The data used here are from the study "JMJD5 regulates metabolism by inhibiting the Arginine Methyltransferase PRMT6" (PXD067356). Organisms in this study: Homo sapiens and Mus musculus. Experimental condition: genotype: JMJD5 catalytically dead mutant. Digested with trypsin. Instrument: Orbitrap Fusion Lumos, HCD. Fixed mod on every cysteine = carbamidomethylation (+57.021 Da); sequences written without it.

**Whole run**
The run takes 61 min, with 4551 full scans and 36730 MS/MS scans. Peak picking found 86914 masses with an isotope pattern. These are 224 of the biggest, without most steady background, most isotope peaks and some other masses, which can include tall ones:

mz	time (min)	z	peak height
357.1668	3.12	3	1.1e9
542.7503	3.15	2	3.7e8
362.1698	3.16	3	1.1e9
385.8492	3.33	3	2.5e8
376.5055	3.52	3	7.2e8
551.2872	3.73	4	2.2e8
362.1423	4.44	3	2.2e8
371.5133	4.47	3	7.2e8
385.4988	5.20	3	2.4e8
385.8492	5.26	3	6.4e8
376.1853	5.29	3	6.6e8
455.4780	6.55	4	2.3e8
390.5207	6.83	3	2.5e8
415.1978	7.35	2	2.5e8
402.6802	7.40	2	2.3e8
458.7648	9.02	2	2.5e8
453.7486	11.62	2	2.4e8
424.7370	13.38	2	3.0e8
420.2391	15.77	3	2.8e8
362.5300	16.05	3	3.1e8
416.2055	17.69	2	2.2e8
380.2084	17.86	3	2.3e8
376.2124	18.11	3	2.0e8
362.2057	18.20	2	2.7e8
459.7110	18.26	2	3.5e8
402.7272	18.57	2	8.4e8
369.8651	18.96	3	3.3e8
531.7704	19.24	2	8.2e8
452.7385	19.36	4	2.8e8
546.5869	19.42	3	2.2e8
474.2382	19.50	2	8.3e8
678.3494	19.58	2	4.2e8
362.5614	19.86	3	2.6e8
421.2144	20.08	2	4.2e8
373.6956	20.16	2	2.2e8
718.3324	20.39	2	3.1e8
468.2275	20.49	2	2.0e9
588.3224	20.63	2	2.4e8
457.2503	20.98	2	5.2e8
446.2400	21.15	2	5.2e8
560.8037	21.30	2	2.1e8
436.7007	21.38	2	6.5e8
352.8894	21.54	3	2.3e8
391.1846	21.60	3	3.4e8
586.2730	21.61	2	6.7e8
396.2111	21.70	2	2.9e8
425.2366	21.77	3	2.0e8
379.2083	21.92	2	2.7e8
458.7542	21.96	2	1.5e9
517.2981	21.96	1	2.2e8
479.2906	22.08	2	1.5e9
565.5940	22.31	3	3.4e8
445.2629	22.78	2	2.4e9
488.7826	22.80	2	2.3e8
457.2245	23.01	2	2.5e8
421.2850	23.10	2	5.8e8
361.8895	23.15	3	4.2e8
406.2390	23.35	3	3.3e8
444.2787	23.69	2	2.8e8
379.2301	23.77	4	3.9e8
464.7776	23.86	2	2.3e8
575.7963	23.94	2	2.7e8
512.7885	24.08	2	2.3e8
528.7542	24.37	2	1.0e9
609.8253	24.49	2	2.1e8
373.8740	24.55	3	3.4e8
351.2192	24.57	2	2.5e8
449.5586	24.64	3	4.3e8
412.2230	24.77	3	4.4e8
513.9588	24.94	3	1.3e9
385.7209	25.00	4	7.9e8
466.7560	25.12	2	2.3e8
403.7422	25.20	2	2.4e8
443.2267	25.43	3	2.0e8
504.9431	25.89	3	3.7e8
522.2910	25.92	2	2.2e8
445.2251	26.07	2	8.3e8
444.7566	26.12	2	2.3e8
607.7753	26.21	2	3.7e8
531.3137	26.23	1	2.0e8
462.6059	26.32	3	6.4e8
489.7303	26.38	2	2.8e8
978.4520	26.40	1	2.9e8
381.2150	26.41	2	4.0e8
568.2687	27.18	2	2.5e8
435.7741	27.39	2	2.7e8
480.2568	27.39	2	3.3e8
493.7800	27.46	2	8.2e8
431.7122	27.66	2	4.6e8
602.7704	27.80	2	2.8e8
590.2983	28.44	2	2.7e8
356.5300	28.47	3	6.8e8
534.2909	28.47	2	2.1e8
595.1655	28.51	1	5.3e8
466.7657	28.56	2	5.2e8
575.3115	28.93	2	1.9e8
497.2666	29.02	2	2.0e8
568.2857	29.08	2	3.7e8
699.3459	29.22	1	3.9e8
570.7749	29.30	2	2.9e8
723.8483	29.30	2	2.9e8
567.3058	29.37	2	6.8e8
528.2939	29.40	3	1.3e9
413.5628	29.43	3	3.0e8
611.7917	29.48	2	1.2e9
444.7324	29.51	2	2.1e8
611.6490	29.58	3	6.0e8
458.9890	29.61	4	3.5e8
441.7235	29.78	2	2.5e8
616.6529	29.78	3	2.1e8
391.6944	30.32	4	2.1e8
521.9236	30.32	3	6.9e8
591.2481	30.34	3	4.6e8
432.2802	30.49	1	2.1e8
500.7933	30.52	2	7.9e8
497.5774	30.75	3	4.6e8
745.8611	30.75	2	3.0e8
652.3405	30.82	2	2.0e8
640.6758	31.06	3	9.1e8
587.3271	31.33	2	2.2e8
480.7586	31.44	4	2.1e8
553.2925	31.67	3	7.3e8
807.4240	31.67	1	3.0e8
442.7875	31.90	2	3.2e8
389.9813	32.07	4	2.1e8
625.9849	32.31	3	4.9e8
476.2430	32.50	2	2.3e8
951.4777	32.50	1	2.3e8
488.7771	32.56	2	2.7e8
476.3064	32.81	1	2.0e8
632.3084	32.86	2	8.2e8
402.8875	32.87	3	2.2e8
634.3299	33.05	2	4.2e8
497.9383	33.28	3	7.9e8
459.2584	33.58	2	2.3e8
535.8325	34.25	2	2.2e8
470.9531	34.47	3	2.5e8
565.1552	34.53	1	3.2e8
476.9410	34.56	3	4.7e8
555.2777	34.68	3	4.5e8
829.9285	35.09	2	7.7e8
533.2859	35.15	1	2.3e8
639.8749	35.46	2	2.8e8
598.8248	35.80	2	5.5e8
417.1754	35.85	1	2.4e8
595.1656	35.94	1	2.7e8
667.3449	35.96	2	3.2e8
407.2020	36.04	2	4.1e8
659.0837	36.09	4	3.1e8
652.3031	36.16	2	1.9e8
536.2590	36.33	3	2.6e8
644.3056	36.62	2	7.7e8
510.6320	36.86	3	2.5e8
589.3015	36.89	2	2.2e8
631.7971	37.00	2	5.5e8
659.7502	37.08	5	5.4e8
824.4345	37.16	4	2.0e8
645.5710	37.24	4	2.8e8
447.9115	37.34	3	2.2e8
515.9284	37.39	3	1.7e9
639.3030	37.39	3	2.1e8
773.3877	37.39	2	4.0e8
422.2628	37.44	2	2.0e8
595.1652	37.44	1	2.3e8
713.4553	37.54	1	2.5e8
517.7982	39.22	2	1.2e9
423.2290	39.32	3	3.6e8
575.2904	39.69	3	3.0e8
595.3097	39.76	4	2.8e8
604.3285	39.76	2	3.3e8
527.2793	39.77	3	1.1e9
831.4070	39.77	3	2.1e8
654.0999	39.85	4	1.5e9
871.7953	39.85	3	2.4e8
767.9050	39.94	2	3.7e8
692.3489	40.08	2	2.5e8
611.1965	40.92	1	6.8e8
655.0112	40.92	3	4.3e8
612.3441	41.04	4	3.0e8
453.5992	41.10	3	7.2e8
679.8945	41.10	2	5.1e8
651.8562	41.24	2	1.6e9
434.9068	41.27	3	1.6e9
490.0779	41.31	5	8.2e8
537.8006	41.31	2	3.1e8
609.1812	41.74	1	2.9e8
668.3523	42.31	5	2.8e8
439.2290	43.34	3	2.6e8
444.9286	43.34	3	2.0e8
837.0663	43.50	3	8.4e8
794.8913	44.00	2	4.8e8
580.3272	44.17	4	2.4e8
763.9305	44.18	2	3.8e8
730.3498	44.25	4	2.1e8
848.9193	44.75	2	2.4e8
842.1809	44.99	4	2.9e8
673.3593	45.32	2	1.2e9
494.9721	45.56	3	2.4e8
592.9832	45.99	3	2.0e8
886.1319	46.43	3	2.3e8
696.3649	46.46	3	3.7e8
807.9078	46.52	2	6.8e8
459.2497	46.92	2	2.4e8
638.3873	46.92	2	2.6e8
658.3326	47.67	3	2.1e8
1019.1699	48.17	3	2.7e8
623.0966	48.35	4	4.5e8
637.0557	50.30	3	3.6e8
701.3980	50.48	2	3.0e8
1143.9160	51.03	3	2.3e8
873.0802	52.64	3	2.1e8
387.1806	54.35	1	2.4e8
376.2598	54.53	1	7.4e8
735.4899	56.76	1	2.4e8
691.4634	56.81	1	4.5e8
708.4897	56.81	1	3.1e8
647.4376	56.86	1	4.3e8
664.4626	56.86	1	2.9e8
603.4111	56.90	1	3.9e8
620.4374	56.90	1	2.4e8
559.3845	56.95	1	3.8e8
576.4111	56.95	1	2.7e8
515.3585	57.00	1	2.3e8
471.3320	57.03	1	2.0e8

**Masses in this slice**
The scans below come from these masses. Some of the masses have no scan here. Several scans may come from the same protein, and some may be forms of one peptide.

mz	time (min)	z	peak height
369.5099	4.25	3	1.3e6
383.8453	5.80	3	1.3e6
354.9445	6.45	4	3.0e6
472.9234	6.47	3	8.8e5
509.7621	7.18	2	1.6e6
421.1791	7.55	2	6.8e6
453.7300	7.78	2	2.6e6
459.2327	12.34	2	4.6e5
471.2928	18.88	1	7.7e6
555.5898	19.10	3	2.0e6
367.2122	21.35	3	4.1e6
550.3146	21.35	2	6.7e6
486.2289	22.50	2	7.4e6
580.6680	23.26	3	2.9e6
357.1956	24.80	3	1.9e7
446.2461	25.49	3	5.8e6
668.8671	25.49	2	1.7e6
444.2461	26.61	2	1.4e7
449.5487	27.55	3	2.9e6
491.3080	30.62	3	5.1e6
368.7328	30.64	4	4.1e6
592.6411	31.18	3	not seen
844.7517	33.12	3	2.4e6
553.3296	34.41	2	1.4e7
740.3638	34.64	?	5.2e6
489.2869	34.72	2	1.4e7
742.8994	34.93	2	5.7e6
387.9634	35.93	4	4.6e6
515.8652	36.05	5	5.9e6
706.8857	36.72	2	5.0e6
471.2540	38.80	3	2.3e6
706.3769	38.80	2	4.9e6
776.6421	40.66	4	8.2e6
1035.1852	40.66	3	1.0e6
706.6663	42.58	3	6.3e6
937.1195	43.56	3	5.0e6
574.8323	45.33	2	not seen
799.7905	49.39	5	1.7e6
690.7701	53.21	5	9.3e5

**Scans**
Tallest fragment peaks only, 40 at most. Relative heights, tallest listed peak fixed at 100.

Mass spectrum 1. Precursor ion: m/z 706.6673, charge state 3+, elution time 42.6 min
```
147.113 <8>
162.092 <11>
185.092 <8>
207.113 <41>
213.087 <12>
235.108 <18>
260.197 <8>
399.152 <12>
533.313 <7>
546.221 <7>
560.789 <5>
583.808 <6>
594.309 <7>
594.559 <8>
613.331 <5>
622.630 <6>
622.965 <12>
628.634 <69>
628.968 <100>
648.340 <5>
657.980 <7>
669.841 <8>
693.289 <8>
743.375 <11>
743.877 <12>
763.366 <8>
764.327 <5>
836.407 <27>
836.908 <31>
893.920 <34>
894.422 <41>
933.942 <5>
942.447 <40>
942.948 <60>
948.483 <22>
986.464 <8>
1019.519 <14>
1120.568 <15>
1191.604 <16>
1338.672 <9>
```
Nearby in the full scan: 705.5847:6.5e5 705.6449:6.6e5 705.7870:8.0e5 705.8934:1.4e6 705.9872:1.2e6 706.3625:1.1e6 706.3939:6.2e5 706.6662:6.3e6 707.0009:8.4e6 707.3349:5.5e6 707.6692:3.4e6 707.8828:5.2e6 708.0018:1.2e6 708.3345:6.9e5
Putative peptide: FSPDGEFFATAGKDDCLLK - 99%
Protein: DmX-like protein 1 (DMXL1, Q9Y485)
Identified fragments: y(17)^3 iso1 628.968; y(17)^3 628.634; y(17)^2 iso1 942.948; y(16)^2 iso1 894.422; a(2) 207.113; y(17)^2 942.447; y(16)^2 893.920; y(15)^2 iso1 836.908; y(15)^2 836.407; y(8) 948.483; b(2) 235.108; y(11) 1191.604; y(10) 1120.568; y(9) 1019.519; internal-PD 213.087; y(13)^2 iso1 743.877; internal-PDGE 399.152; y(13)^2 743.375; y(12) 1338.672; internal-SP 185.092; y(6) 763.366; y(1) 147.113; y(12)^2 669.841; internal-PDGEFF 693.289; y(2) 260.197; internal-PDGEF 546.221; y(4) 533.313; y(5) 648.340; y(17)-NH3^2 933.942; y(10)^2 560.789

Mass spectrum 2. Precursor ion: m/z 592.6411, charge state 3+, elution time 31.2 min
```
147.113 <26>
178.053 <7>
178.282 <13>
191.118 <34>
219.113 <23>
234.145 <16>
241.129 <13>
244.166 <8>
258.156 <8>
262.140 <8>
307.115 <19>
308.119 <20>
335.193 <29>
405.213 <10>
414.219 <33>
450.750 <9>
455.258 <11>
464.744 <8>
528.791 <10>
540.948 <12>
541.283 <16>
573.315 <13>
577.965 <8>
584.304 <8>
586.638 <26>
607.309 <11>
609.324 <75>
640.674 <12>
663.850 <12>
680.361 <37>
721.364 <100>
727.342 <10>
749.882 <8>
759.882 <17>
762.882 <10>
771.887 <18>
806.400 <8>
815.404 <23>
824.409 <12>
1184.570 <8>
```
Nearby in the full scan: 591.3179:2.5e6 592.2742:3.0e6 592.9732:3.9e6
Putative peptide: TRPFYRASSFLDTSK - 90%
Protein: DmX-like protein 1 (DMXL1, Q9Y485)
Identified fragments: b(12)^2 721.364; y(3) 335.193; y(1) 147.113; prec-H2O^3 586.638; b(14)^2 815.404; b(13)^2 771.887; y(13)^2 759.882; y(2) 234.145; b(2)-NH3 241.129; b(11)^2 663.850; b(10)^2 607.309; b(13)-H2O^2 762.882; b(2) 258.156; b(14)-H2O^2 806.400

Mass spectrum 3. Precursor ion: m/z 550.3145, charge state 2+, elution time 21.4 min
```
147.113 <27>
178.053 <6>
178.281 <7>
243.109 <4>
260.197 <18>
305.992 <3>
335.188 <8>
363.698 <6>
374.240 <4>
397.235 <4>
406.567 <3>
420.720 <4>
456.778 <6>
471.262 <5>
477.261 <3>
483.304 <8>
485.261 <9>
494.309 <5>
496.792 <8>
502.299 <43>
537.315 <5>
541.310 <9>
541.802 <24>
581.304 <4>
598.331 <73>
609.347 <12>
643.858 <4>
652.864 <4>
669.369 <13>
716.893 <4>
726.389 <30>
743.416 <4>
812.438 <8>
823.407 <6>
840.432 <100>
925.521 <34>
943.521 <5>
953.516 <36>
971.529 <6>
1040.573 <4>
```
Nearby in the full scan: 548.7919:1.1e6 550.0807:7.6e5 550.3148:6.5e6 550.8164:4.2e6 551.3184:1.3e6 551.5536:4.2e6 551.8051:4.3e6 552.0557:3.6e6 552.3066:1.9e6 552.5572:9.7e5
Putative peptide: RAAALDAGNIK - 99%
Protein: Pre-mRNA-processing factor 40 homolog B (PRPF40B, Q6NWY9)
Identified fragments: b(9) 840.432; b(6) 598.331; y(5) 502.299; b(10) 953.516; a(10) 925.521; b(8) 726.389; y(1) 147.113; prec-NH3^2 541.802; y(2) 260.197; b(7) 669.369; prec-H2O^2 541.310; a(9) 812.438; b(5) 483.304; b(7)^2 335.188; b(9)-NH3 823.407; b(8)^2 363.698; y(10) 943.521; y(3) 374.240; internal-AGN 243.109; b(6)-NH3 581.304; b(9)^2 420.720; b(10)^2 477.261

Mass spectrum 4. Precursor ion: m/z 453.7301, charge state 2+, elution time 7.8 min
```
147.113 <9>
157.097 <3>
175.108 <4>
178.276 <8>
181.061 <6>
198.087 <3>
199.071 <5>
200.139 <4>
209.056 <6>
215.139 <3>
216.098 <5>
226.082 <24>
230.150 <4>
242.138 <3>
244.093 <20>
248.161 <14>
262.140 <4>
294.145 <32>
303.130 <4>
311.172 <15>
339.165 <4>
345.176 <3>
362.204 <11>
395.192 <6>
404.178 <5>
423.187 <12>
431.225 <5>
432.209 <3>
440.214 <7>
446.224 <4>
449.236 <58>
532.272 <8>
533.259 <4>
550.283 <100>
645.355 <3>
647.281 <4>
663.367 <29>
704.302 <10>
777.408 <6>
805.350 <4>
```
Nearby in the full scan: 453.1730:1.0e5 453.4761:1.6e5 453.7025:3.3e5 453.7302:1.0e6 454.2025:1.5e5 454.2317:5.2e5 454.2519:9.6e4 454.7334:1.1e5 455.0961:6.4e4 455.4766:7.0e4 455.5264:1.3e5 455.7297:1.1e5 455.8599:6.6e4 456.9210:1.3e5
Putative peptide: ENITSNTK - 99%
Protein: DmX-like protein 1 (DMXL1, Q9Y485)
Identified fragments: y(5) 550.283; y(4) 449.236; y(6) 663.367; b(2)-H2O 226.082; b(2) 244.093; y(2) 248.161; y(3) 362.204; y(1) 147.113; y(5)-H2O 532.272; b(4)-H2O 440.214; y(7) 777.408; a(2) 216.098; y(4)-H2O 431.225; internal-TSNT 404.178; internal-TSN 303.130; b(3)-H2O 339.165; y(5)-NH3 533.259; y(2)-H2O 230.150; internal-IT 215.139; y(4)-NH3 432.209; y(3)-NH3 345.176; y(6)-H2O 645.355

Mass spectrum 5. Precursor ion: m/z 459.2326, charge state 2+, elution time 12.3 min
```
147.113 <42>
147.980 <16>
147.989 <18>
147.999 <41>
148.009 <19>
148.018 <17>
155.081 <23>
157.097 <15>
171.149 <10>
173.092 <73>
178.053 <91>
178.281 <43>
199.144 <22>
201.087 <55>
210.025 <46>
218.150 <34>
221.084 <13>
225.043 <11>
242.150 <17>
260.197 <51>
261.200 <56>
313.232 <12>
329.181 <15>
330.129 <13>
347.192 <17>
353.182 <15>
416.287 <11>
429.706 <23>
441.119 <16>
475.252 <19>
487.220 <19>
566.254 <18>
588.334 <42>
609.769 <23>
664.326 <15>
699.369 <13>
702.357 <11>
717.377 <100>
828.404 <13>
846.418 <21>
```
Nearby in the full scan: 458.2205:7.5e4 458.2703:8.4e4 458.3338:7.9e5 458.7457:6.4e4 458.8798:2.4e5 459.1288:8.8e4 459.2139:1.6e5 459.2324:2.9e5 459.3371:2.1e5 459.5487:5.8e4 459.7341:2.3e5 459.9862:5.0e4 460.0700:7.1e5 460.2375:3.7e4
Putative peptide: AEELQEAK - 99%
Protein: Intraflagellar transport protein 81 homolog (IFT81, Q8WYA0)
Identified fragments: y(6) 717.377; a(2) 173.092; b(2) 201.087; y(1) 147.113; y(5) 588.334; y(2) 218.150; y(7) 846.418; y(4) 475.252; internal-LQ 242.150; y(3) 347.192; y(3)-H2O 329.181; y(7)-H2O 828.404; y(6)-H2O 699.369; b(3) 330.129

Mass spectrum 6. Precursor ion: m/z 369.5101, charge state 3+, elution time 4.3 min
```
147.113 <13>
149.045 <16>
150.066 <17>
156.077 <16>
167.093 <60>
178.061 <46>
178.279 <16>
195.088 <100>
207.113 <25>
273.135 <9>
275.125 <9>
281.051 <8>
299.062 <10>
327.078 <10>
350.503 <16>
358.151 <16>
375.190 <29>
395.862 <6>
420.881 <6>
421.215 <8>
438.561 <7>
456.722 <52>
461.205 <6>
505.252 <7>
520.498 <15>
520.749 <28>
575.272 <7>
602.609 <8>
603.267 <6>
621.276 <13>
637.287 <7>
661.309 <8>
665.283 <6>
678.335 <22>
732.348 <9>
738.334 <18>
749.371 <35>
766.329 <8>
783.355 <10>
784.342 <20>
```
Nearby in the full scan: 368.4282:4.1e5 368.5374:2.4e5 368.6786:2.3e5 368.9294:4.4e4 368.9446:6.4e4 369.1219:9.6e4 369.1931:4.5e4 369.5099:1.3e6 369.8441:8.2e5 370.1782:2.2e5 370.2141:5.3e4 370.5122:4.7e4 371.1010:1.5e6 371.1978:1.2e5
Putative peptide: GHYANRCTK - 99%
Protein: Cleavage and polyadenylation specificity factor subunit 4 (CPSF4, O95639)
Identified fragments: b(2) 195.088; a(2) 167.093; y(7)^2 456.722; y(6) 749.371; y(6)^2 375.190; y(5) 678.335; y(8)^3 350.503; b(3) 358.151; y(1) 147.113; y(6)-NH3 732.348; y(5)-NH3 661.309; internal-YANR 505.252

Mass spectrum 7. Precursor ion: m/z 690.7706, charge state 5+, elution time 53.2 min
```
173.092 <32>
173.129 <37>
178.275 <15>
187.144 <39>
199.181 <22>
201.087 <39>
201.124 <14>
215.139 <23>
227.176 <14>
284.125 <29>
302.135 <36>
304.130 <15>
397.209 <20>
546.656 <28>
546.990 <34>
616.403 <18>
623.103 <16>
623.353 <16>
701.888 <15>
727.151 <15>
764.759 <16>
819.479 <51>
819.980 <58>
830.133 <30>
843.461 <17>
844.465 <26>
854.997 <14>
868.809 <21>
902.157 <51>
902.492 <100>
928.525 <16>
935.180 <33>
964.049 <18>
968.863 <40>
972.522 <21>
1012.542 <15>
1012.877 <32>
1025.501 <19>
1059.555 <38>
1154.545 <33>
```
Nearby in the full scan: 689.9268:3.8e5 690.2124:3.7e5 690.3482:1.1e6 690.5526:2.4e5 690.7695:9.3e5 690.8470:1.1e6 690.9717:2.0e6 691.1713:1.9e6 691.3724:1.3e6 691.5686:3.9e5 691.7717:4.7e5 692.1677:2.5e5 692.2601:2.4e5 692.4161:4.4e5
Putative peptide: AETLMTVTDPVHDIAFAPNLGRSFHILAIATK - 90%
Protein: Nucleoporin SEH1 (SEH1L, Q96EE3)
Identified fragments: y(25)^3 iso1 902.492; y(15)^2 iso1 819.980; y(15)^2 819.479; y(25)^3 902.157; y(27)^3 968.863; internal-TL-CO 187.144; b(2) 201.087; internal-TV-CO 173.129; b(3) 302.135; y(15)^3 iso1 546.990; y(26)^3 935.180; y(28)^3 iso1 1012.877; a(2) 173.092; y(23)^3 830.133; b(3)-H2O 284.125; y(15)^3 546.656; internal-TL 215.139; internal-IL-CO 199.181; b(4)-H2O 397.209; y(18)^2 964.049; y(6) 616.403; y(17)^2 928.525; y(21)^3 764.759; y(28)^3 1012.542; y(16)^2 854.997; internal-IL 227.176; internal-TV 201.124

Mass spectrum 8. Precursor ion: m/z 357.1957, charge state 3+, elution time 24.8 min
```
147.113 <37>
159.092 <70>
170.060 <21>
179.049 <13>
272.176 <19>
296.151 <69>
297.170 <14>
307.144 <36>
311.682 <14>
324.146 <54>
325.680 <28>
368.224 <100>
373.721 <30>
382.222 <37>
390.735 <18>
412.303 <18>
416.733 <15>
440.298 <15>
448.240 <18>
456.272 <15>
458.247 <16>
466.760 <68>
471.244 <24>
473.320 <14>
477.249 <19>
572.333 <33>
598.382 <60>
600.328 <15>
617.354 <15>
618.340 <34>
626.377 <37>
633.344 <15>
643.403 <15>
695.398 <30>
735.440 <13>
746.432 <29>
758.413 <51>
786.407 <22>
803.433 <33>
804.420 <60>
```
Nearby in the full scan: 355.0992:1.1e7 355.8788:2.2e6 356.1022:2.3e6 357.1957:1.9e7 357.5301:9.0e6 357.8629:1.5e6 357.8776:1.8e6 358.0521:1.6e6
Putative peptide: HWLRGLCK - 99%
Protein: Cleavage and polyadenylation specificity factor subunit 4 (CPSF4, O95639) (or a close relative)
Identified fragments: immonium W 159.092; a(2) 296.151; y(7)^2 466.760; b(2) 324.146; y(1) 147.113; b(6)^2 382.222; y(2) 307.144; y(6)^2 373.721; y(6) 746.432; b(5)^2 325.680; y(4) 477.249; y(7)-NH3^2 458.247; internal-WLR 456.272; y(5) 633.344; internal-LRGL 440.298; b(4)^2 297.170

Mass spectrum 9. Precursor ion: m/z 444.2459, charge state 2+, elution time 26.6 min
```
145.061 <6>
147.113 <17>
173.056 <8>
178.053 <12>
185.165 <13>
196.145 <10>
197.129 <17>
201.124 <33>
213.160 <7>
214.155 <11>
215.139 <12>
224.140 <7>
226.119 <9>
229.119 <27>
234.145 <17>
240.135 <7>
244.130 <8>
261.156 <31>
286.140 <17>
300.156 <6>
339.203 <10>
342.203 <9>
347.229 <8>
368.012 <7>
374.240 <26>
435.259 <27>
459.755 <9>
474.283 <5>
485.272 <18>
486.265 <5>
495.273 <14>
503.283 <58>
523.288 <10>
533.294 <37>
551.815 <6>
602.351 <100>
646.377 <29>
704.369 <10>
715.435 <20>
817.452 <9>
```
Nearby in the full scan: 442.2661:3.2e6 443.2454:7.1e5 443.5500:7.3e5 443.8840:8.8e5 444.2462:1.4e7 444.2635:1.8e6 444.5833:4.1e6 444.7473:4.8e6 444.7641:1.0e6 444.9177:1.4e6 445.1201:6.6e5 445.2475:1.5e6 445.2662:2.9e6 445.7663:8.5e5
Putative peptide: GDIVELNK - 99%
Protein: Colorectal mutant cancer protein (MCC, P23508)
Identified fragments: y(5) 602.351; y(4) 503.283; internal-DI-CO 201.124; y(2) 261.156; internal-DI 229.119; y(3) 374.240; y(6) 715.435; y(4)-H2O 485.272; b(3) 286.140; y(1) 147.113; internal-IV-CO 185.165; internal-IVE 342.203; y(2)-NH3 244.130; b(2) 173.056; internal-IV 213.160; a(2) 145.061

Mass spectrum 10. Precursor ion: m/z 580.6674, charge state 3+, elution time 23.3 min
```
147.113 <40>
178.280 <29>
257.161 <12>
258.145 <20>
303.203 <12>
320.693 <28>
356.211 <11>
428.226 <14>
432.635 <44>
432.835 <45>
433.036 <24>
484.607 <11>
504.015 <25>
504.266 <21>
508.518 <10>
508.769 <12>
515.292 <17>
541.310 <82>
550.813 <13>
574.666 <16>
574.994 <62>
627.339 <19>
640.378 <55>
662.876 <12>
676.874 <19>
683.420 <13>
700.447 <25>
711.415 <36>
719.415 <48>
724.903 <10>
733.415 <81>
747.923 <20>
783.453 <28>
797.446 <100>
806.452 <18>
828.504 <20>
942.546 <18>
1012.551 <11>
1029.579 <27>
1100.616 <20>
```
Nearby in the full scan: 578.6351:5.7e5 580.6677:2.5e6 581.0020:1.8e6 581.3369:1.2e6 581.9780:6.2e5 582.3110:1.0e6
Putative peptide: RSPSIVASNQGRVLQK - 99%
Protein: Actin filament-associated protein 1-like 1 (AFAP1L1, Q8TED9)
Identified fragments: b(15)^2 797.446; b(5) 541.310; b(14)^2 733.415; prec-NH3^3 574.994; b(6) 640.378; y(1) 147.113; b(7) 711.415; b(6)^2 320.693; y(9) 1029.579; y(6) 700.447; y(10) 1100.616; y(7) 828.504; y(2)-NH3 258.145; b(13)^2 676.874; b(12)^2 627.339; y(8) 942.546; y(9)^2 515.292; prec-H2O^3 574.666; b(4) 428.226; y(10)^2 550.813; y(6)-NH3 683.420; y(2)-H2O 257.161; y(9)-NH3 1012.551; b(7)^2 356.211; b(14)-NH3^2 724.903

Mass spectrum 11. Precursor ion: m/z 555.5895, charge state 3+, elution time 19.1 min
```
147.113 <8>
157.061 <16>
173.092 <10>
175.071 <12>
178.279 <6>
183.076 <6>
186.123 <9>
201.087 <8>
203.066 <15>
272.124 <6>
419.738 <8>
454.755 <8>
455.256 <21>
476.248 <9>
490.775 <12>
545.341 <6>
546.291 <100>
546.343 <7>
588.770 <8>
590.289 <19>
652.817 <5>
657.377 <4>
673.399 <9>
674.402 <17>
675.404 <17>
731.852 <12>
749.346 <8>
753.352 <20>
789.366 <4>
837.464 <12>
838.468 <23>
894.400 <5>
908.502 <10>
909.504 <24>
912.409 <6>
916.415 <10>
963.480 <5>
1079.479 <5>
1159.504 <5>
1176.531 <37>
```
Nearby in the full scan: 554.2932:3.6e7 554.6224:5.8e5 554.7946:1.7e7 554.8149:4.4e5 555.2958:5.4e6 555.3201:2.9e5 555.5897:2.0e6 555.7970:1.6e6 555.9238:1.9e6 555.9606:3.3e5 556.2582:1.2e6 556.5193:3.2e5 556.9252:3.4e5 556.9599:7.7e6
Putative peptide: SDTGKPYYYNNQSK - 99%
Protein: Pre-mRNA-processing factor 40 homolog B (PRPF40B, Q6NWY9)
Identified fragments: y(9) 1176.531; y(6) 753.352; y(5) 590.289; b(2) 203.066; a(2) 175.071; y(12)^2 731.852; y(7) 916.415; y(3)-NH3^2 173.092; y(4) 476.248; b(7) 749.346; y(9)^2 588.770; y(1) 147.113; b(8) 912.409; y(9)-NH3 1159.504; b(8)-H2O 894.400; y(10)^2 652.817; y(8) 1079.479; y(13)^2 789.366

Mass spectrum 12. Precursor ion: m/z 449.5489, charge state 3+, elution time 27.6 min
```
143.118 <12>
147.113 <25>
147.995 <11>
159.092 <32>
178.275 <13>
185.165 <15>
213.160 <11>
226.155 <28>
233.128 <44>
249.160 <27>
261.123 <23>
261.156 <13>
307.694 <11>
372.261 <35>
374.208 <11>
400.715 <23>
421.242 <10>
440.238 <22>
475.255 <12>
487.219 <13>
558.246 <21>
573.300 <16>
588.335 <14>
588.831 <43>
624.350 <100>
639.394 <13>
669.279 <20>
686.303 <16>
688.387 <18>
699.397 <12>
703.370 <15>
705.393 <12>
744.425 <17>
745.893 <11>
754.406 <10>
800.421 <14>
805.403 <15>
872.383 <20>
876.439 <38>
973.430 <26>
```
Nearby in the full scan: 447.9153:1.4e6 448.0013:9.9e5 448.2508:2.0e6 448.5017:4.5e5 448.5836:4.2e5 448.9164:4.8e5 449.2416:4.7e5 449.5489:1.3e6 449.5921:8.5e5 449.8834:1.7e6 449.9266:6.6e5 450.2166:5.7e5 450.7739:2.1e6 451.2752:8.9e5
Putative peptide: PYLTWQCHNK - 99%
Protein: DmX-like protein 1 (DMXL1, Q9Y485)
Identified fragments: a(2) 233.128; immonium W 159.092; y(7) 973.430; y(1) 147.113; b(2) 261.123; y(4) 558.246; y(5)-NH3 669.279; y(6) 872.383; y(5) 686.303; y(7)^2 487.219; y(2) 261.156; b(4) 475.255; b(3) 374.208

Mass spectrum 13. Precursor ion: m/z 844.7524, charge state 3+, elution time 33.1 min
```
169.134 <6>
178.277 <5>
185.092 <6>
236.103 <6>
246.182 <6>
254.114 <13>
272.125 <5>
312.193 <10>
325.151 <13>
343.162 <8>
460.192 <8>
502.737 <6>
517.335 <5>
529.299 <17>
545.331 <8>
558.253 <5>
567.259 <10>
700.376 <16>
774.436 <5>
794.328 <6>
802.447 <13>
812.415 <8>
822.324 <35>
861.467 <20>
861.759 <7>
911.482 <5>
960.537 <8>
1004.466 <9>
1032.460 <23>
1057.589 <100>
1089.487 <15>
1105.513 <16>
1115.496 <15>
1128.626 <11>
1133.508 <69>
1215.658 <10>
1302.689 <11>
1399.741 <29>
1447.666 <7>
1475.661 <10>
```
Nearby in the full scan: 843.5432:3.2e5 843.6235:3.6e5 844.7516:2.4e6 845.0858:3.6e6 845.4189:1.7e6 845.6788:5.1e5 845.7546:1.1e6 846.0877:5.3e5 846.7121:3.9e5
Putative peptide: MSCRESAPLTPSSAPVSQESLAVK - 99%
Protein: DmX-like protein 1 (DMXL1, Q9Y485)
Identified fragments: y(10) 1057.589; b(10) 1133.508; b(7) 822.324; y(14) 1399.741; b(9) 1032.460; y(8) 861.467; y(10)^2 529.299; y(14)^2 700.376; a(10) 1105.513; b(10)-H2O 1115.496; internal-PSS-H2O 254.114; y(11) 1128.626; y(13) 1302.689; b(10)^2 567.259; y(12) 1215.658; b(14) 1475.661; internal-PLT 312.193; a(9) 1004.466; internal-PSSA 343.162; b(8)^2 460.192; y(9) 960.537; a(14) 1447.666; a(7) 794.328; internal-PS 185.092; y(2) 246.182; y(7) 774.436; b(10)-H2O^2 558.253; internal-PSS 272.125; y(5) 517.335

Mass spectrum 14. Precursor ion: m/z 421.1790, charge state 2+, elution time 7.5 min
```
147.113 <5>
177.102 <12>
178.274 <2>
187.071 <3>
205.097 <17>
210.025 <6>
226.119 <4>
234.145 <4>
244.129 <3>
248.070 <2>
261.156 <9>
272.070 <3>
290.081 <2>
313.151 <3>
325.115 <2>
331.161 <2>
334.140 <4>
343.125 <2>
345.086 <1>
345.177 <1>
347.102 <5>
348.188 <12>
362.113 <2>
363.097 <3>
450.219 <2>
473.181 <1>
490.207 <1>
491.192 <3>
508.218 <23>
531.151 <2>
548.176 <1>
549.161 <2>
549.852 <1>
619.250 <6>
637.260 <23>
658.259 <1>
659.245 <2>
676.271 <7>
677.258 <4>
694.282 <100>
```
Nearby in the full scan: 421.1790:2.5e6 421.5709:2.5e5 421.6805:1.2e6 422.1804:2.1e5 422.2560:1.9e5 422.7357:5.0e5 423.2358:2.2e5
Putative peptide: FGECSNK - 99%
Protein: Cleavage and polyadenylation specificity factor subunit 4 (CPSF4, O95639)
Identified fragments: y(6) 694.282; y(4) 508.218; y(5) 637.260; b(2) 205.097; a(2) 177.102; y(3) 348.188; y(2) 261.156; y(6)-H2O 676.271; y(5)-H2O 619.250; internal-GEC 347.102; y(1) 147.113; y(6)-NH3 677.258; b(3) 334.140; y(4)-NH3 491.192; internal-EC-H2O 272.070; y(2)-NH3 244.129; internal-GE 187.071; internal-CSN 362.113; y(3)-NH3 331.161; internal-CS 248.070; internal-EC 290.081; y(4)-H2O 490.207

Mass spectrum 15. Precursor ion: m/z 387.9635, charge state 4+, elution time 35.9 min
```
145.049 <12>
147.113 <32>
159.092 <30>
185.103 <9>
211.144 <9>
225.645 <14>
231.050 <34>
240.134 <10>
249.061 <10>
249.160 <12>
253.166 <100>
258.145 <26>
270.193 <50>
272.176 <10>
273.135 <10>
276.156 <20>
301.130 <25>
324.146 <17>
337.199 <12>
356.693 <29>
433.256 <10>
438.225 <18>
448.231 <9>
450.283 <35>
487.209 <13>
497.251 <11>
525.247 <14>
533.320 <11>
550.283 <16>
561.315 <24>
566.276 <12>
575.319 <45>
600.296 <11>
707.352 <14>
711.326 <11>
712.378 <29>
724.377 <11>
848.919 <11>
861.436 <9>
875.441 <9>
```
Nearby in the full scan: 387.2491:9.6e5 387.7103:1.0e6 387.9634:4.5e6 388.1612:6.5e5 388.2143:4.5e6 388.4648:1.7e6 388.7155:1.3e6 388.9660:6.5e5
Putative peptide: LRYQLYHWLEK - 99%
Protein: DmX-like protein 1 (DMXL1, Q9Y485)
Identified fragments: b(2)-NH3 253.166; b(2) 270.193; y(4) 575.319; y(1) 147.113; immonium W 159.092; y(5)^2 356.693; y(5) 712.378; y(2)-H2O 258.145; internal-YH 301.130; b(4) 561.315; y(2) 276.156; y(6)^2 438.225; internal-HW 324.146; y(8)-NH3^2 550.283; internal-YHW 487.209; internal-HWLE 566.276; internal-LYHW 600.296; a(4) 533.320; b(3) 433.256; internal-YH-CO 273.135; internal-RYQ 448.231; y(6) 875.441

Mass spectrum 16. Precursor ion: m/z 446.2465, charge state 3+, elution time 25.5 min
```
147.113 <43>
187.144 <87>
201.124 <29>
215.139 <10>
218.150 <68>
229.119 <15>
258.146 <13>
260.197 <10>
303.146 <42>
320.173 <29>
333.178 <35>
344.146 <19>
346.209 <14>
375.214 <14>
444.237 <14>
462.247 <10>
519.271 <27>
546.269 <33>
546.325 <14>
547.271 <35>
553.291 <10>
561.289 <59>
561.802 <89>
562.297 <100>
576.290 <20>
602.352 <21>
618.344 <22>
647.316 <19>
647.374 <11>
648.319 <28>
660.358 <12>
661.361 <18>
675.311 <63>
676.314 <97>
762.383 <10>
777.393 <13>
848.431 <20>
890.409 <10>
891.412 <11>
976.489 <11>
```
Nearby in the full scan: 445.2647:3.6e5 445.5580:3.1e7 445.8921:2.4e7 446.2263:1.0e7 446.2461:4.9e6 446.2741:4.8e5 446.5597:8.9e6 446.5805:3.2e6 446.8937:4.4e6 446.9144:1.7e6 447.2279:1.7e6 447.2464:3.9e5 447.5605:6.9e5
Putative peptide: TLTRSMTSLAQK - 99%
Protein: DmX-like protein 1 (DMXL1, Q9Y485)
Identified fragments: y(10)^2 561.802; a(2) 187.144; y(1) 147.113; y(11)^2 618.344; y(3) 346.209; y(5) 546.325; y(2)-NH3 258.146; y(6) 647.374; y(10)-NH3^2 553.291; b(2) 215.139
Probable co-eluting peptide: RFASGGCDNLIK (3+, m/z 446.56): y(2) 260.197; b(3) 375.214; b(4) 462.247; b(5) 519.271; b(6) 576.290; y(5) 602.352; y(6) 762.383

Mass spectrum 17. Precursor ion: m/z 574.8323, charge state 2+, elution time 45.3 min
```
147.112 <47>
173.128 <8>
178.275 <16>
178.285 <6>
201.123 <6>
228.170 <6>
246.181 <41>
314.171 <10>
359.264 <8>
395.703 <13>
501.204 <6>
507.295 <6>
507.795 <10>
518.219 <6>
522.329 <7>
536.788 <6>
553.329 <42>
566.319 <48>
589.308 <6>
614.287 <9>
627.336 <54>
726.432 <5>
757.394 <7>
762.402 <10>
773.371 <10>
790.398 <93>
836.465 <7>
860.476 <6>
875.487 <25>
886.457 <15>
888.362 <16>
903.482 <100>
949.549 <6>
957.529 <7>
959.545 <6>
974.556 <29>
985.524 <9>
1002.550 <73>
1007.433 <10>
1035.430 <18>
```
Putative peptide: [Carbamyl]-RLWQYLVK - 90%
Protein: DmX-like protein 1 (DMXL1, Q9Y485)
Identified fragments: b(6) 903.482; b(5) 790.398; b(7) 1002.550; b(4) 627.336; prec-NH3^2 566.319; y(1) 147.112; y(2) 246.181; a(7) 974.556; a(6) 875.487; b(6)-NH3 886.457; b(5)^2 395.703; b(4)^2 314.171; b(5)-NH3 773.371; a(5) 762.402; b(7)-NH3 985.524; y(3) 359.264; y(4) 522.329; y(6) 836.465; y(2)-H2O 228.170; y(7) 949.549

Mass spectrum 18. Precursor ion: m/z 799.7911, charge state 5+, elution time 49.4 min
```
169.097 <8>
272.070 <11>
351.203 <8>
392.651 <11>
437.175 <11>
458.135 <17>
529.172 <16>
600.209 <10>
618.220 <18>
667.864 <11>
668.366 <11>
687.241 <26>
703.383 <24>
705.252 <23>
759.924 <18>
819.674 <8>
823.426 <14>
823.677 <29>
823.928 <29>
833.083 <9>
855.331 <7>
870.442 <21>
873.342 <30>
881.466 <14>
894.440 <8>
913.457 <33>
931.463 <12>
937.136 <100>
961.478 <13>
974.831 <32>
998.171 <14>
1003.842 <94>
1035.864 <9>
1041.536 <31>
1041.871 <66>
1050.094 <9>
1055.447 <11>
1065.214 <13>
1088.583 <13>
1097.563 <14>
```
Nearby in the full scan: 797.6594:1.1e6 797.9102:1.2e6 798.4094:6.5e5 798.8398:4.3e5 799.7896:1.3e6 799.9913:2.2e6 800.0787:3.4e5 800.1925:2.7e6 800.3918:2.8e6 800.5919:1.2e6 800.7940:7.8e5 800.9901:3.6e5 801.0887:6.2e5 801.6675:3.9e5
Putative peptide: ECADAASPALSLAELRTTCSENELAAEFTNAIRREK - 90%
Protein: Colorectal mutant cancer protein (MCC, P23508)
Identified fragments: y(24)^3 937.136; y(26)^3 1003.842; y(27)^3 iso1 1041.871; y(23)^3 913.457; y(25)^3 974.831; y(27)^3 1041.536; b(9) 873.342; b(7)-H2O 687.241; y(12)^2 703.383; b(7) 705.252; y(22)^3 870.442; b(6) 618.220; y(13)^2 759.924; b(4)-H2O 458.135; b(5)-H2O 529.172; y(29)^3 1097.563; y(15)^2 881.466; y(28)^3 1065.214; y(11)^2 iso1 668.366; b(2)-H2O 272.070; y(11)^2 667.864; b(11)-H2O 1055.447; b(6)-H2O 600.209; internal-PA 169.097; b(9)-H2O 855.331

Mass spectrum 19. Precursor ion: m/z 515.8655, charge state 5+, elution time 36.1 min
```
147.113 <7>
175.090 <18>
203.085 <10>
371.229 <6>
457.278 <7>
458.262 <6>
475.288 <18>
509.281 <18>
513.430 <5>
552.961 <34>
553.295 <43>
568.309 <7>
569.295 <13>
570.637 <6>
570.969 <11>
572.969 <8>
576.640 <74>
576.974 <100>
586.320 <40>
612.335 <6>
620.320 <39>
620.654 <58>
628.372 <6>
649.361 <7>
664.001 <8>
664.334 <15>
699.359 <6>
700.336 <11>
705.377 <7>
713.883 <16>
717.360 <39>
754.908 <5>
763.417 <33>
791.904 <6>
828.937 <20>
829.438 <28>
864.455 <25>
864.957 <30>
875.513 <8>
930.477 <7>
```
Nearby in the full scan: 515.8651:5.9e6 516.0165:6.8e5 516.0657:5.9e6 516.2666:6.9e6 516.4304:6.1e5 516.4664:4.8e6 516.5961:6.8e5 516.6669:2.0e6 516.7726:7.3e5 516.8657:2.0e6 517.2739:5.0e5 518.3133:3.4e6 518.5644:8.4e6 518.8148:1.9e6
Putative peptide: KLESQMMAMVERHETQVRMLK - 99%
Protein: Colorectal mutant cancer protein (MCC, P23508)
Identified fragments: y(14)^3 iso1 576.974; y(14)^3 576.640; y(15)^3 iso1 620.654; y(13)^3 iso1 553.295; b(5) 586.320; b(6) 717.360; y(15)^3 620.320; y(13)^3 552.961; y(12)^2 763.417; y(14)^2 iso1 864.957; y(13)^2 iso1 829.438; y(14)^2 864.455; y(13)^2 828.937; y(12)^3 509.281; internal-MA-CO 175.090; y(11)^2 713.883; y(16)^3 iso1 664.334; b(5)-NH3 569.295; b(6)-NH3 700.336; internal-MA 203.085; y(7) 875.513; y(16)^3 664.001; y(10)^2 649.361; y(11)-NH3^2 705.377; y(1) 147.113; b(5)-H2O 568.309; b(4) 458.262; b(3) 371.229; y(12)-NH3^2 754.908

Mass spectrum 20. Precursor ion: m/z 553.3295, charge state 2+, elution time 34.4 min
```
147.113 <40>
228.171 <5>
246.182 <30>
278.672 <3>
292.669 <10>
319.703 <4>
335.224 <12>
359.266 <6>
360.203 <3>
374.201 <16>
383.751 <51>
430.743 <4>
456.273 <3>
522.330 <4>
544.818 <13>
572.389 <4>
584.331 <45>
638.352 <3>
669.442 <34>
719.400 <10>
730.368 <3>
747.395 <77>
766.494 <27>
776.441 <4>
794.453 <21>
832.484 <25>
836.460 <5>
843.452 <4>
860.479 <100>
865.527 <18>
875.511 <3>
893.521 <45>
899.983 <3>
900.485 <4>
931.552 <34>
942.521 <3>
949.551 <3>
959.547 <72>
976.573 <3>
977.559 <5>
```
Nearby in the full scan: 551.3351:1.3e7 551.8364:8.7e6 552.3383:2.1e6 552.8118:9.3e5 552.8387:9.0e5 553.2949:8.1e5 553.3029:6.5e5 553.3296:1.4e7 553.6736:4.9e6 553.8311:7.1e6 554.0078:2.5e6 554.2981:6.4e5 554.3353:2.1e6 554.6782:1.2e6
Compared with scan 17, the neutral mass is about 43.01 Da lighter. The peaks in common include scan 17's y(1), y(2), y(3), y(4), y(6) and y(7). Shifted by that mass, divided by the ion's charge: that scan's b(4) to 584.331, b(4)^2 to 292.669, b(5) to 747.395, b(5)^2 to 374.201, b(6) to 860.479.
Putative peptide: RLWQYLVK - 99%
Protein: DmX-like protein 1 (DMXL1, Q9Y485)
Identified fragments: b(6) 860.479; b(5) 747.395; b(7) 959.547; b(4) 584.331; y(1) 147.113; a(7) 931.552; y(2) 246.182; a(6) 832.484; b(5)^2 374.201; prec-NH3^2 544.818; a(5) 719.400; b(4)^2 292.669; y(3) 359.266; y(6) 836.460; y(2)-H2O 228.171; y(4) 522.330; b(6)-NH3 843.452; b(6)^2 430.743; b(5)-NH3 730.368; y(7) 949.551; b(3) 456.273; b(7)-NH3 942.521

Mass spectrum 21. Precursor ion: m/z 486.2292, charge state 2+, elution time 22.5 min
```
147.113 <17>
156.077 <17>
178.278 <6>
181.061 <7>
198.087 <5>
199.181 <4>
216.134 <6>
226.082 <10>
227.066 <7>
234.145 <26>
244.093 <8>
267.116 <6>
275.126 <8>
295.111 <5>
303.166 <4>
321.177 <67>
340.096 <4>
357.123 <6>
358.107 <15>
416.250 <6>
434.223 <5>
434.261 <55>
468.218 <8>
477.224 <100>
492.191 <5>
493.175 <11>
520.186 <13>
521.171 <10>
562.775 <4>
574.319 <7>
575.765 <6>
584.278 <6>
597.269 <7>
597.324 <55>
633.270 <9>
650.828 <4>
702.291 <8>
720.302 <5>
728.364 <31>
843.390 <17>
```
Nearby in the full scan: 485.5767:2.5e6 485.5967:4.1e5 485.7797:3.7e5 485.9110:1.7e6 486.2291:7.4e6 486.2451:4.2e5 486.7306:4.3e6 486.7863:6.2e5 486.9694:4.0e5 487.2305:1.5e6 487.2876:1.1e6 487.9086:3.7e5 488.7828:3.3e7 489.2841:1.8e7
Putative peptide: QDMYLSSK - 99%
Protein: DmX-like protein 1 (DMXL1, Q9Y485)
Identified fragments: prec-H2O^2 477.224; y(3) 321.177; y(5) 597.324; y(4) 434.261; y(6) 728.364; y(2) 234.145; y(7) 843.390; y(1) 147.113; b(3)-NH3 358.107; b(4)-H2O 520.186; b(2)-H2O 226.082; b(4)-NH3 521.171; b(5)-H2O 633.270; b(2) 244.093; b(2)-NH3 227.066; b(3)-H2O 357.123; y(2)-H2O 216.134; y(4)-H2O 416.250; internal-MY-CO 267.116; b(6)-H2O 720.302; internal-MY 295.111; y(3)-H2O 303.166

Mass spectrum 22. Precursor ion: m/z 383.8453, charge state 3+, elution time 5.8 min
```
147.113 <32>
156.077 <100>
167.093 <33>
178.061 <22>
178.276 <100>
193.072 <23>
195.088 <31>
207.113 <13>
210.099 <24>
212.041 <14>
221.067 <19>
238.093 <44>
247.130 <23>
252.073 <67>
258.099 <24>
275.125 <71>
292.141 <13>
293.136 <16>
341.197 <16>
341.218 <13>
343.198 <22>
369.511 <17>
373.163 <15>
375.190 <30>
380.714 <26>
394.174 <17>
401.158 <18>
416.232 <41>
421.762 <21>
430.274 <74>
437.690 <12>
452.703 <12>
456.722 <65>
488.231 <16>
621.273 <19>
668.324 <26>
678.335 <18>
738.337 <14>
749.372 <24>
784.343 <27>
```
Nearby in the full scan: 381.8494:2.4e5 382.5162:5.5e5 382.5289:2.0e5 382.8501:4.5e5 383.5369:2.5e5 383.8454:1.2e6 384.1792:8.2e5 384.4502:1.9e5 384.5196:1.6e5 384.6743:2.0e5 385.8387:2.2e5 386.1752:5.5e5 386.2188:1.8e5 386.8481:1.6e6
Against scan 6, the neutral mass is about 43.01 Da heavier. Shared peaks include scan 6's y(1), y(5), y(6), y(6)^2 and y(7)^2. Moved by the same mass: scan 6's b(2) to 238.093, b(3) to 401.158.
Putative peptide: [Carbamyl]-GHYANRCTK - 70%
Protein: Cleavage and polyadenylation specificity factor subunit 4 (CPSF4, O95639), if the peptide is right
Identified fragments: y(7)^2 456.722; b(2) 238.093; y(1) 147.113; y(6)^2 375.190; y(6) 749.372; a(2) 210.099; b(3) 401.158; y(5) 678.335; a(3) 373.163

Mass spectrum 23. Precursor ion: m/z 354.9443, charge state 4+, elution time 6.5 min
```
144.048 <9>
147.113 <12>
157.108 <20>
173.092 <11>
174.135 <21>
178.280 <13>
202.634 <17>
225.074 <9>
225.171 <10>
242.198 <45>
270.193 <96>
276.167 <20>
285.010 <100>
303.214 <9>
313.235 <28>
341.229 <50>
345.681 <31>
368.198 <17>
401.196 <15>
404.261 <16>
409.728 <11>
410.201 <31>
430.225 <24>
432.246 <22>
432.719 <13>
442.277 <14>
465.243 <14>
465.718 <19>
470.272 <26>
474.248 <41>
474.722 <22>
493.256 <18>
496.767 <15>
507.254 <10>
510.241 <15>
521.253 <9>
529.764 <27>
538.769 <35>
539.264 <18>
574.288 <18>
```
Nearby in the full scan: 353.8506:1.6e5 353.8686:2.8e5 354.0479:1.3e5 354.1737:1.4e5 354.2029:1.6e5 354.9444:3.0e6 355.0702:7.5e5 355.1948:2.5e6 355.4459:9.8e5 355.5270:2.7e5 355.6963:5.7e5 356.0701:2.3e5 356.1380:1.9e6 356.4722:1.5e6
Putative peptide: RLAEEREETRK - 99%
Protein: Microprocessor complex subunit DGCR8 (DGCR8, Q8WYQ5)
Identified fragments: b(2) 270.193; b(3) 341.229; a(2) 242.198; y(7)^2 474.248; y(8)^2 538.769; a(3) 313.235; y(8)-H2O^2 529.764; b(4) 470.272; y(9)^2 574.288; y(3)^2 202.634; y(3) 404.261; y(7)-H2O^2 465.243; a(4) 442.277; y(1) 147.113; y(6)^2 409.728; b(8)^2 507.254; y(2) 303.214

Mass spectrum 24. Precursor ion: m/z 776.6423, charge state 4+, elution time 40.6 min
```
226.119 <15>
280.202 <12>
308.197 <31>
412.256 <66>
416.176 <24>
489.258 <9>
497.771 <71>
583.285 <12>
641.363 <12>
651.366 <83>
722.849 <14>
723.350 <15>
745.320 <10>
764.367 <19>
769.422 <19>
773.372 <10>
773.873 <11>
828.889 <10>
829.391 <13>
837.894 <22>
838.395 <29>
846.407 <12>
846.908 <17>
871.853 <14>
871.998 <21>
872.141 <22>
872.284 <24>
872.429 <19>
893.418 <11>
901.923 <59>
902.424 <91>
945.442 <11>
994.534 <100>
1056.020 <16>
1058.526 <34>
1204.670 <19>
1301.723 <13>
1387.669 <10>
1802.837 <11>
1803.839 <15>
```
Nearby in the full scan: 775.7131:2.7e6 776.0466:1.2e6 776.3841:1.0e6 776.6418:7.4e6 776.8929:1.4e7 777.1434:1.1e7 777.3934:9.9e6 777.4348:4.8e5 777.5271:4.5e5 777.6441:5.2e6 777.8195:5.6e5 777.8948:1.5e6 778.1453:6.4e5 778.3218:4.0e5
Putative peptide: FMHPRFELPMGTTEQPPLPQQTQPPAK - 90%
Protein: Cleavage and polyadenylation specificity factor subunit 4 (CPSF4, O95639)
Identified fragments: y(9) 994.534; b(15)^2 iso1 902.424; y(12)^2 651.366; y(9)^2 497.771; y(4) 412.256; b(15)^2 901.923; b(8) 1058.526; internal-PPL 308.197; b(14)^2 iso1 838.395; b(3) 416.176; b(14)^2 837.894; b(13)-H2O^2 764.367; y(11) 1204.670; y(7) 769.422; internal-QP 226.119; b(12)^2 iso1 723.350; b(15) iso1 1803.839; b(12)^2 722.849; y(12) 1301.723; b(14)-H2O^2 iso1 829.391; y(6) 641.363; internal-PQQTQ 583.285; b(13)^2 iso1 773.873; b(15)-NH3^2 893.418; b(7) 945.442; b(15) 1802.837; b(13)^2 773.372; b(14)-H2O^2 828.889; y(9)-NH3^2 489.258

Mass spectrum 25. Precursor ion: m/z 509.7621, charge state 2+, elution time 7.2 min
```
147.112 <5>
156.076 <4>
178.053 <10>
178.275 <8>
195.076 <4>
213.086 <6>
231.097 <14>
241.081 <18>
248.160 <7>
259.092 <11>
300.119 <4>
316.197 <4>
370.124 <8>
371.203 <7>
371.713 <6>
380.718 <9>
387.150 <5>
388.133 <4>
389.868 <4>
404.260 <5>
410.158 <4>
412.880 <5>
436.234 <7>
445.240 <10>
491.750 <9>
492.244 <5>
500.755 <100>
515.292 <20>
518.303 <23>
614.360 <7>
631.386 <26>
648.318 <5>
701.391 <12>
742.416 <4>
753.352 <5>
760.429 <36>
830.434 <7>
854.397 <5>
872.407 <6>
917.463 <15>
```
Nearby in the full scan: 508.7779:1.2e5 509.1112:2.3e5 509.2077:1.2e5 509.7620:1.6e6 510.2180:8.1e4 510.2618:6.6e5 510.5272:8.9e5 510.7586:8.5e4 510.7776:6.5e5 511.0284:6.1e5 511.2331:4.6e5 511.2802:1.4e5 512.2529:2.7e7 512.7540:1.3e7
Putative peptide: EEELNRTK - 99%
Protein: Colorectal mutant cancer protein (MCC, P23508)
Identified fragments: prec-H2O^2 500.755; y(6) 760.429; y(5) 631.386; y(4) 518.303; b(2)-H2O 241.081; a(2) 231.097; b(2) 259.092; y(7)^2 445.240; y(6)^2 380.718; b(3)-H2O 370.124; y(5)-NH3 614.360; y(2) 248.160; y(7)-H2O^2 436.234; b(7) 872.407; y(6)-H2O^2 371.713; y(3) 404.260; y(1) 147.112; b(6)-H2O 753.352; b(7)-H2O 854.397; y(6)-H2O 742.416; b(3) 388.133; y(5)^2 316.197

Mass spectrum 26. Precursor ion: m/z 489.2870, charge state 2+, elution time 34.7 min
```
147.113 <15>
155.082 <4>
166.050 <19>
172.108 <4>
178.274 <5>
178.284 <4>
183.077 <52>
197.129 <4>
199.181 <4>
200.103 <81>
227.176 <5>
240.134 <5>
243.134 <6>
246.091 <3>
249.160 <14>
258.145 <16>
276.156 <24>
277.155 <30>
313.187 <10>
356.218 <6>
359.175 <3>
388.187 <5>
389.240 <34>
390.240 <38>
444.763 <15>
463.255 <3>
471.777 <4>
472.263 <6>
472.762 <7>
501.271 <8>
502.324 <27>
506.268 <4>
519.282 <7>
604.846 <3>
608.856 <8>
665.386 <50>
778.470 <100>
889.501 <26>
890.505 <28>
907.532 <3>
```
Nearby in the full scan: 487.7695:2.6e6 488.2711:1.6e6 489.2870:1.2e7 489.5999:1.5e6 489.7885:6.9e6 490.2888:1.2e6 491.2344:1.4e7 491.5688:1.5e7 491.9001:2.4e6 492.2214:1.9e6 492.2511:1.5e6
Putative peptide: AQLYLLEK - 99%
Protein: Colorectal mutant cancer protein (MCC, P23508)
Identified fragments: y(6) 778.470; b(2) 200.103; b(2)-NH3 183.077; y(5) 665.386; internal-LYL 390.240; y(3) 389.240; internal-LY 277.155; y(7)-NH3 iso1 890.505; y(4) 502.324; y(7)-NH3 889.501; y(2) 276.156; y(2)-H2O 258.145; y(7)-H2O^2 444.763; y(1) 147.113; internal-LY-CO 249.160; b(3) 313.187; internal-YLLE 519.282; internal-LLE 356.218; internal-LE 243.134; internal-LL 227.176; a(2) 172.108; internal-LL-CO 199.181

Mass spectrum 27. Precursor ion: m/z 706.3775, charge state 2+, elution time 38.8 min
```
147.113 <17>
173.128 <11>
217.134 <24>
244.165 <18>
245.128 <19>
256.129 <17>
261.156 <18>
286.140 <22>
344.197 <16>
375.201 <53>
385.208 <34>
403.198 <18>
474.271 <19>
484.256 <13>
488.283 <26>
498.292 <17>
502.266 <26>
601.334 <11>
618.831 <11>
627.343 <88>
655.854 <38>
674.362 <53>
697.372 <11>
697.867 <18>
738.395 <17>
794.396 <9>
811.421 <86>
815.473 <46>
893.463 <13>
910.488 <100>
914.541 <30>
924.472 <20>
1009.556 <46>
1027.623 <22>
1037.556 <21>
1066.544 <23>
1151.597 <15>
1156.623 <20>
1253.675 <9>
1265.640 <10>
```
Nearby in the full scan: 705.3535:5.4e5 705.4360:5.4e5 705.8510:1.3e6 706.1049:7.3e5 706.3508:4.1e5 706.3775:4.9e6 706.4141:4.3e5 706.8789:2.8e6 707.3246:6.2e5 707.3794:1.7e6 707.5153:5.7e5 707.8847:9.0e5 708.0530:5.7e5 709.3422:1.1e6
Putative peptide: TGPFVVHWLNNK - 99%
Protein: DmX-like protein 1 (DMXL1, Q9Y485)
Identified fragments: y(7) 910.488; y(10)^2 627.343; y(6) 811.421; y(5) 674.362; y(3) 375.201; y(8) 1009.556; y(11)^2 655.854; y(4) 488.283; b(5) 502.266; internal-PF-CO 217.134; b(9) 1037.556; y(9) 1156.623; b(8) 924.472; a(5) 474.271; internal-PF 245.128; y(2) 261.156; b(4) 403.198; prec-NH3^2 697.867; b(7) 738.395; y(1) 147.113; b(3) 256.129; internal-PFV 344.197; b(10) 1151.597; y(7)-NH3 893.463; b(5)-H2O 484.256; b(6) 601.334; y(10)-NH3^2 618.831; prec-H2O^2 697.372; b(11) 1265.640; y(6)-NH3 794.396; y(10) 1253.675

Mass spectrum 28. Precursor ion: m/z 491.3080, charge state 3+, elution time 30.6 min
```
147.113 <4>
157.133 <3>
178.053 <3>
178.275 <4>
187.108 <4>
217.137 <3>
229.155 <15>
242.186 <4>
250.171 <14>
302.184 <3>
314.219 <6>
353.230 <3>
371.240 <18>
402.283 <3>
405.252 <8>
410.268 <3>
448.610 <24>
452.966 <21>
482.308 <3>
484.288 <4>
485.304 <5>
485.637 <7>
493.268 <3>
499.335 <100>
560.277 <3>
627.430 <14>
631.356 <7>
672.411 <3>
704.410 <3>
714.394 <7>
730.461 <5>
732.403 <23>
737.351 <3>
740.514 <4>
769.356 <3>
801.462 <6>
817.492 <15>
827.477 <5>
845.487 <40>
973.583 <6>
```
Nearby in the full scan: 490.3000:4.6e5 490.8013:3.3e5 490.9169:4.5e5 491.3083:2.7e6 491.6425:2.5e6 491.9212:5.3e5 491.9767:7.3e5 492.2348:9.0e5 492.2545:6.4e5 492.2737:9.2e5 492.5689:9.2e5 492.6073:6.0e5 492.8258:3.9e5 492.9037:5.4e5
Putative peptide: DVRIFTLKPVRK - 99%
Protein: Nucleoporin SEH1 (SEH1L, Q96EE3)
Identified fragments: y(4) 499.335; b(7) 845.487; b(6) 732.403; y(11)^3 452.966; a(7) 817.492; y(4)^2 250.171; y(5) 627.430; prec-NH3^3 485.637; b(5) 631.356; b(6)-H2O 714.394; b(8) 973.583; y(5)^2 314.219; b(7)-H2O 827.477; prec-H2O^3 485.304; y(6) 740.514; y(1) 147.113; internal-LK 242.186; b(4) 484.288; a(2) 187.108; y(4)-NH3 482.308; y(3) 402.283; a(6) 704.410; internal-PVR 353.230

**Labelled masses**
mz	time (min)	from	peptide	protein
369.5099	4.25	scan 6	GHYANRCTK	CPSF4
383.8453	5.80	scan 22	[Carbamyl]-GHYANRCTK (uncertain)	CPSF4, if the peptide is right
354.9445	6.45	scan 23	RLAEEREETRK	DGCR8
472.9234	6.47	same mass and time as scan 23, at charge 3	RLAEEREETRK	DGCR8
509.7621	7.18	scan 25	EEELNRTK	MCC
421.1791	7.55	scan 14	FGECSNK	CPSF4
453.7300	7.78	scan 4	ENITSNTK	DMXL1
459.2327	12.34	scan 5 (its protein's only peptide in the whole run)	AEELQEAK	IFT81 (rests on one peptide)
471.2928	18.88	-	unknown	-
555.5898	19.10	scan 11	SDTGKPYYYNNQSK	PRPF40B
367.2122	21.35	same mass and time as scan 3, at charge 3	RAAALDAGNIK	PRPF40B
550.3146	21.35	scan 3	RAAALDAGNIK	PRPF40B
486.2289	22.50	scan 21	QDMYLSSK	DMXL1
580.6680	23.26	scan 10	RSPSIVASNQGRVLQK	AFAP1L1
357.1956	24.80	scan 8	HWLRGLCK	CPSF4 (or a close relative)
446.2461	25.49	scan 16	TLTRSMTSLAQK	DMXL1
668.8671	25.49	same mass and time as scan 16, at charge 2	TLTRSMTSLAQK	DMXL1
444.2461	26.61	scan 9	GDIVELNK	MCC
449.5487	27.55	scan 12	PYLTWQCHNK	DMXL1
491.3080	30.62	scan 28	DVRIFTLKPVRK	SEH1L
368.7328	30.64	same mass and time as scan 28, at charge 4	DVRIFTLKPVRK	SEH1L
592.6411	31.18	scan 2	TRPFYRASSFLDTSK	DMXL1
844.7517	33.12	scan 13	MSCRESAPLTPSSAPVSQESLAVK	DMXL1
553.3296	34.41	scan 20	RLWQYLVK	DMXL1
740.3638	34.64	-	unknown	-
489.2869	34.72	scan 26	AQLYLLEK	MCC
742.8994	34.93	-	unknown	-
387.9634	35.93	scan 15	LRYQLYHWLEK	DMXL1
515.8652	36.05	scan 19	KLESQMMAMVERHETQVRMLK	MCC
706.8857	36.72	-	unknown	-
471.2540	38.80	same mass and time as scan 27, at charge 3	TGPFVVHWLNNK	DMXL1
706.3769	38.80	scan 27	TGPFVVHWLNNK	DMXL1
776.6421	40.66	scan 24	FMHPRFELPMGTTEQPPLPQQTQPPAK	CPSF4
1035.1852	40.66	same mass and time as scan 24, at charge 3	FMHPRFELPMGTTEQPPLPQQTQPPAK	CPSF4
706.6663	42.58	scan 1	FSPDGEFFATAGKDDCLLK	DMXL1
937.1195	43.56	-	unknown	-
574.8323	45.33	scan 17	[Carbamyl]-RLWQYLVK	DMXL1
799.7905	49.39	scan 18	ECADAASPALSLAELRTTCSENELAAEFTNAIRREK	MCC
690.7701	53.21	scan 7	AETLMTVTDPVHDIAFAPNLGRSFHILAIATK	SEH1L

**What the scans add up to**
- Scans 1, 2, 4, 12, 13, 15, 16, 17, 20, 21 and 27: 10 peptides of DmX-like protein 1 (DMXL1, Q9Y485). These scans cover residues 176-194, 387-398, 1122-1137, 1281-1292, 1888-1902, 2055-2065, 2398-2421, 2593-2600 and 2830-2839 of its 3027 residues.
- Scans 3 and 11: 2 peptides of Pre-mRNA-processing factor 40 homolog B (PRPF40B, Q6NWY9). These scans cover residues 144-157 and 591-601 of its 871 residues.
- Scans 6, 8, 14 and 24: 4 peptides of Cleavage and polyadenylation specificity factor subunit 4 (CPSF4, O95639). These scans cover residues 70-77, 102-108, 164-190 and 252-260 of its 269 residues. 1 of the peptides could also come from a close relative. Scan 22 may belong here too.
- Scans 7 and 28: 2 peptides of Nucleoporin SEH1 (SEH1L, Q96EE3). These scans cover residues 212-255 of its 360 residues.
- Scans 9, 18, 19, 25 and 26: 5 peptides of Colorectal mutant cancer protein (MCC, P23508). These scans cover residues 30-37, 253-260, 634-641, 696-731 and 789-809 of its 829 residues.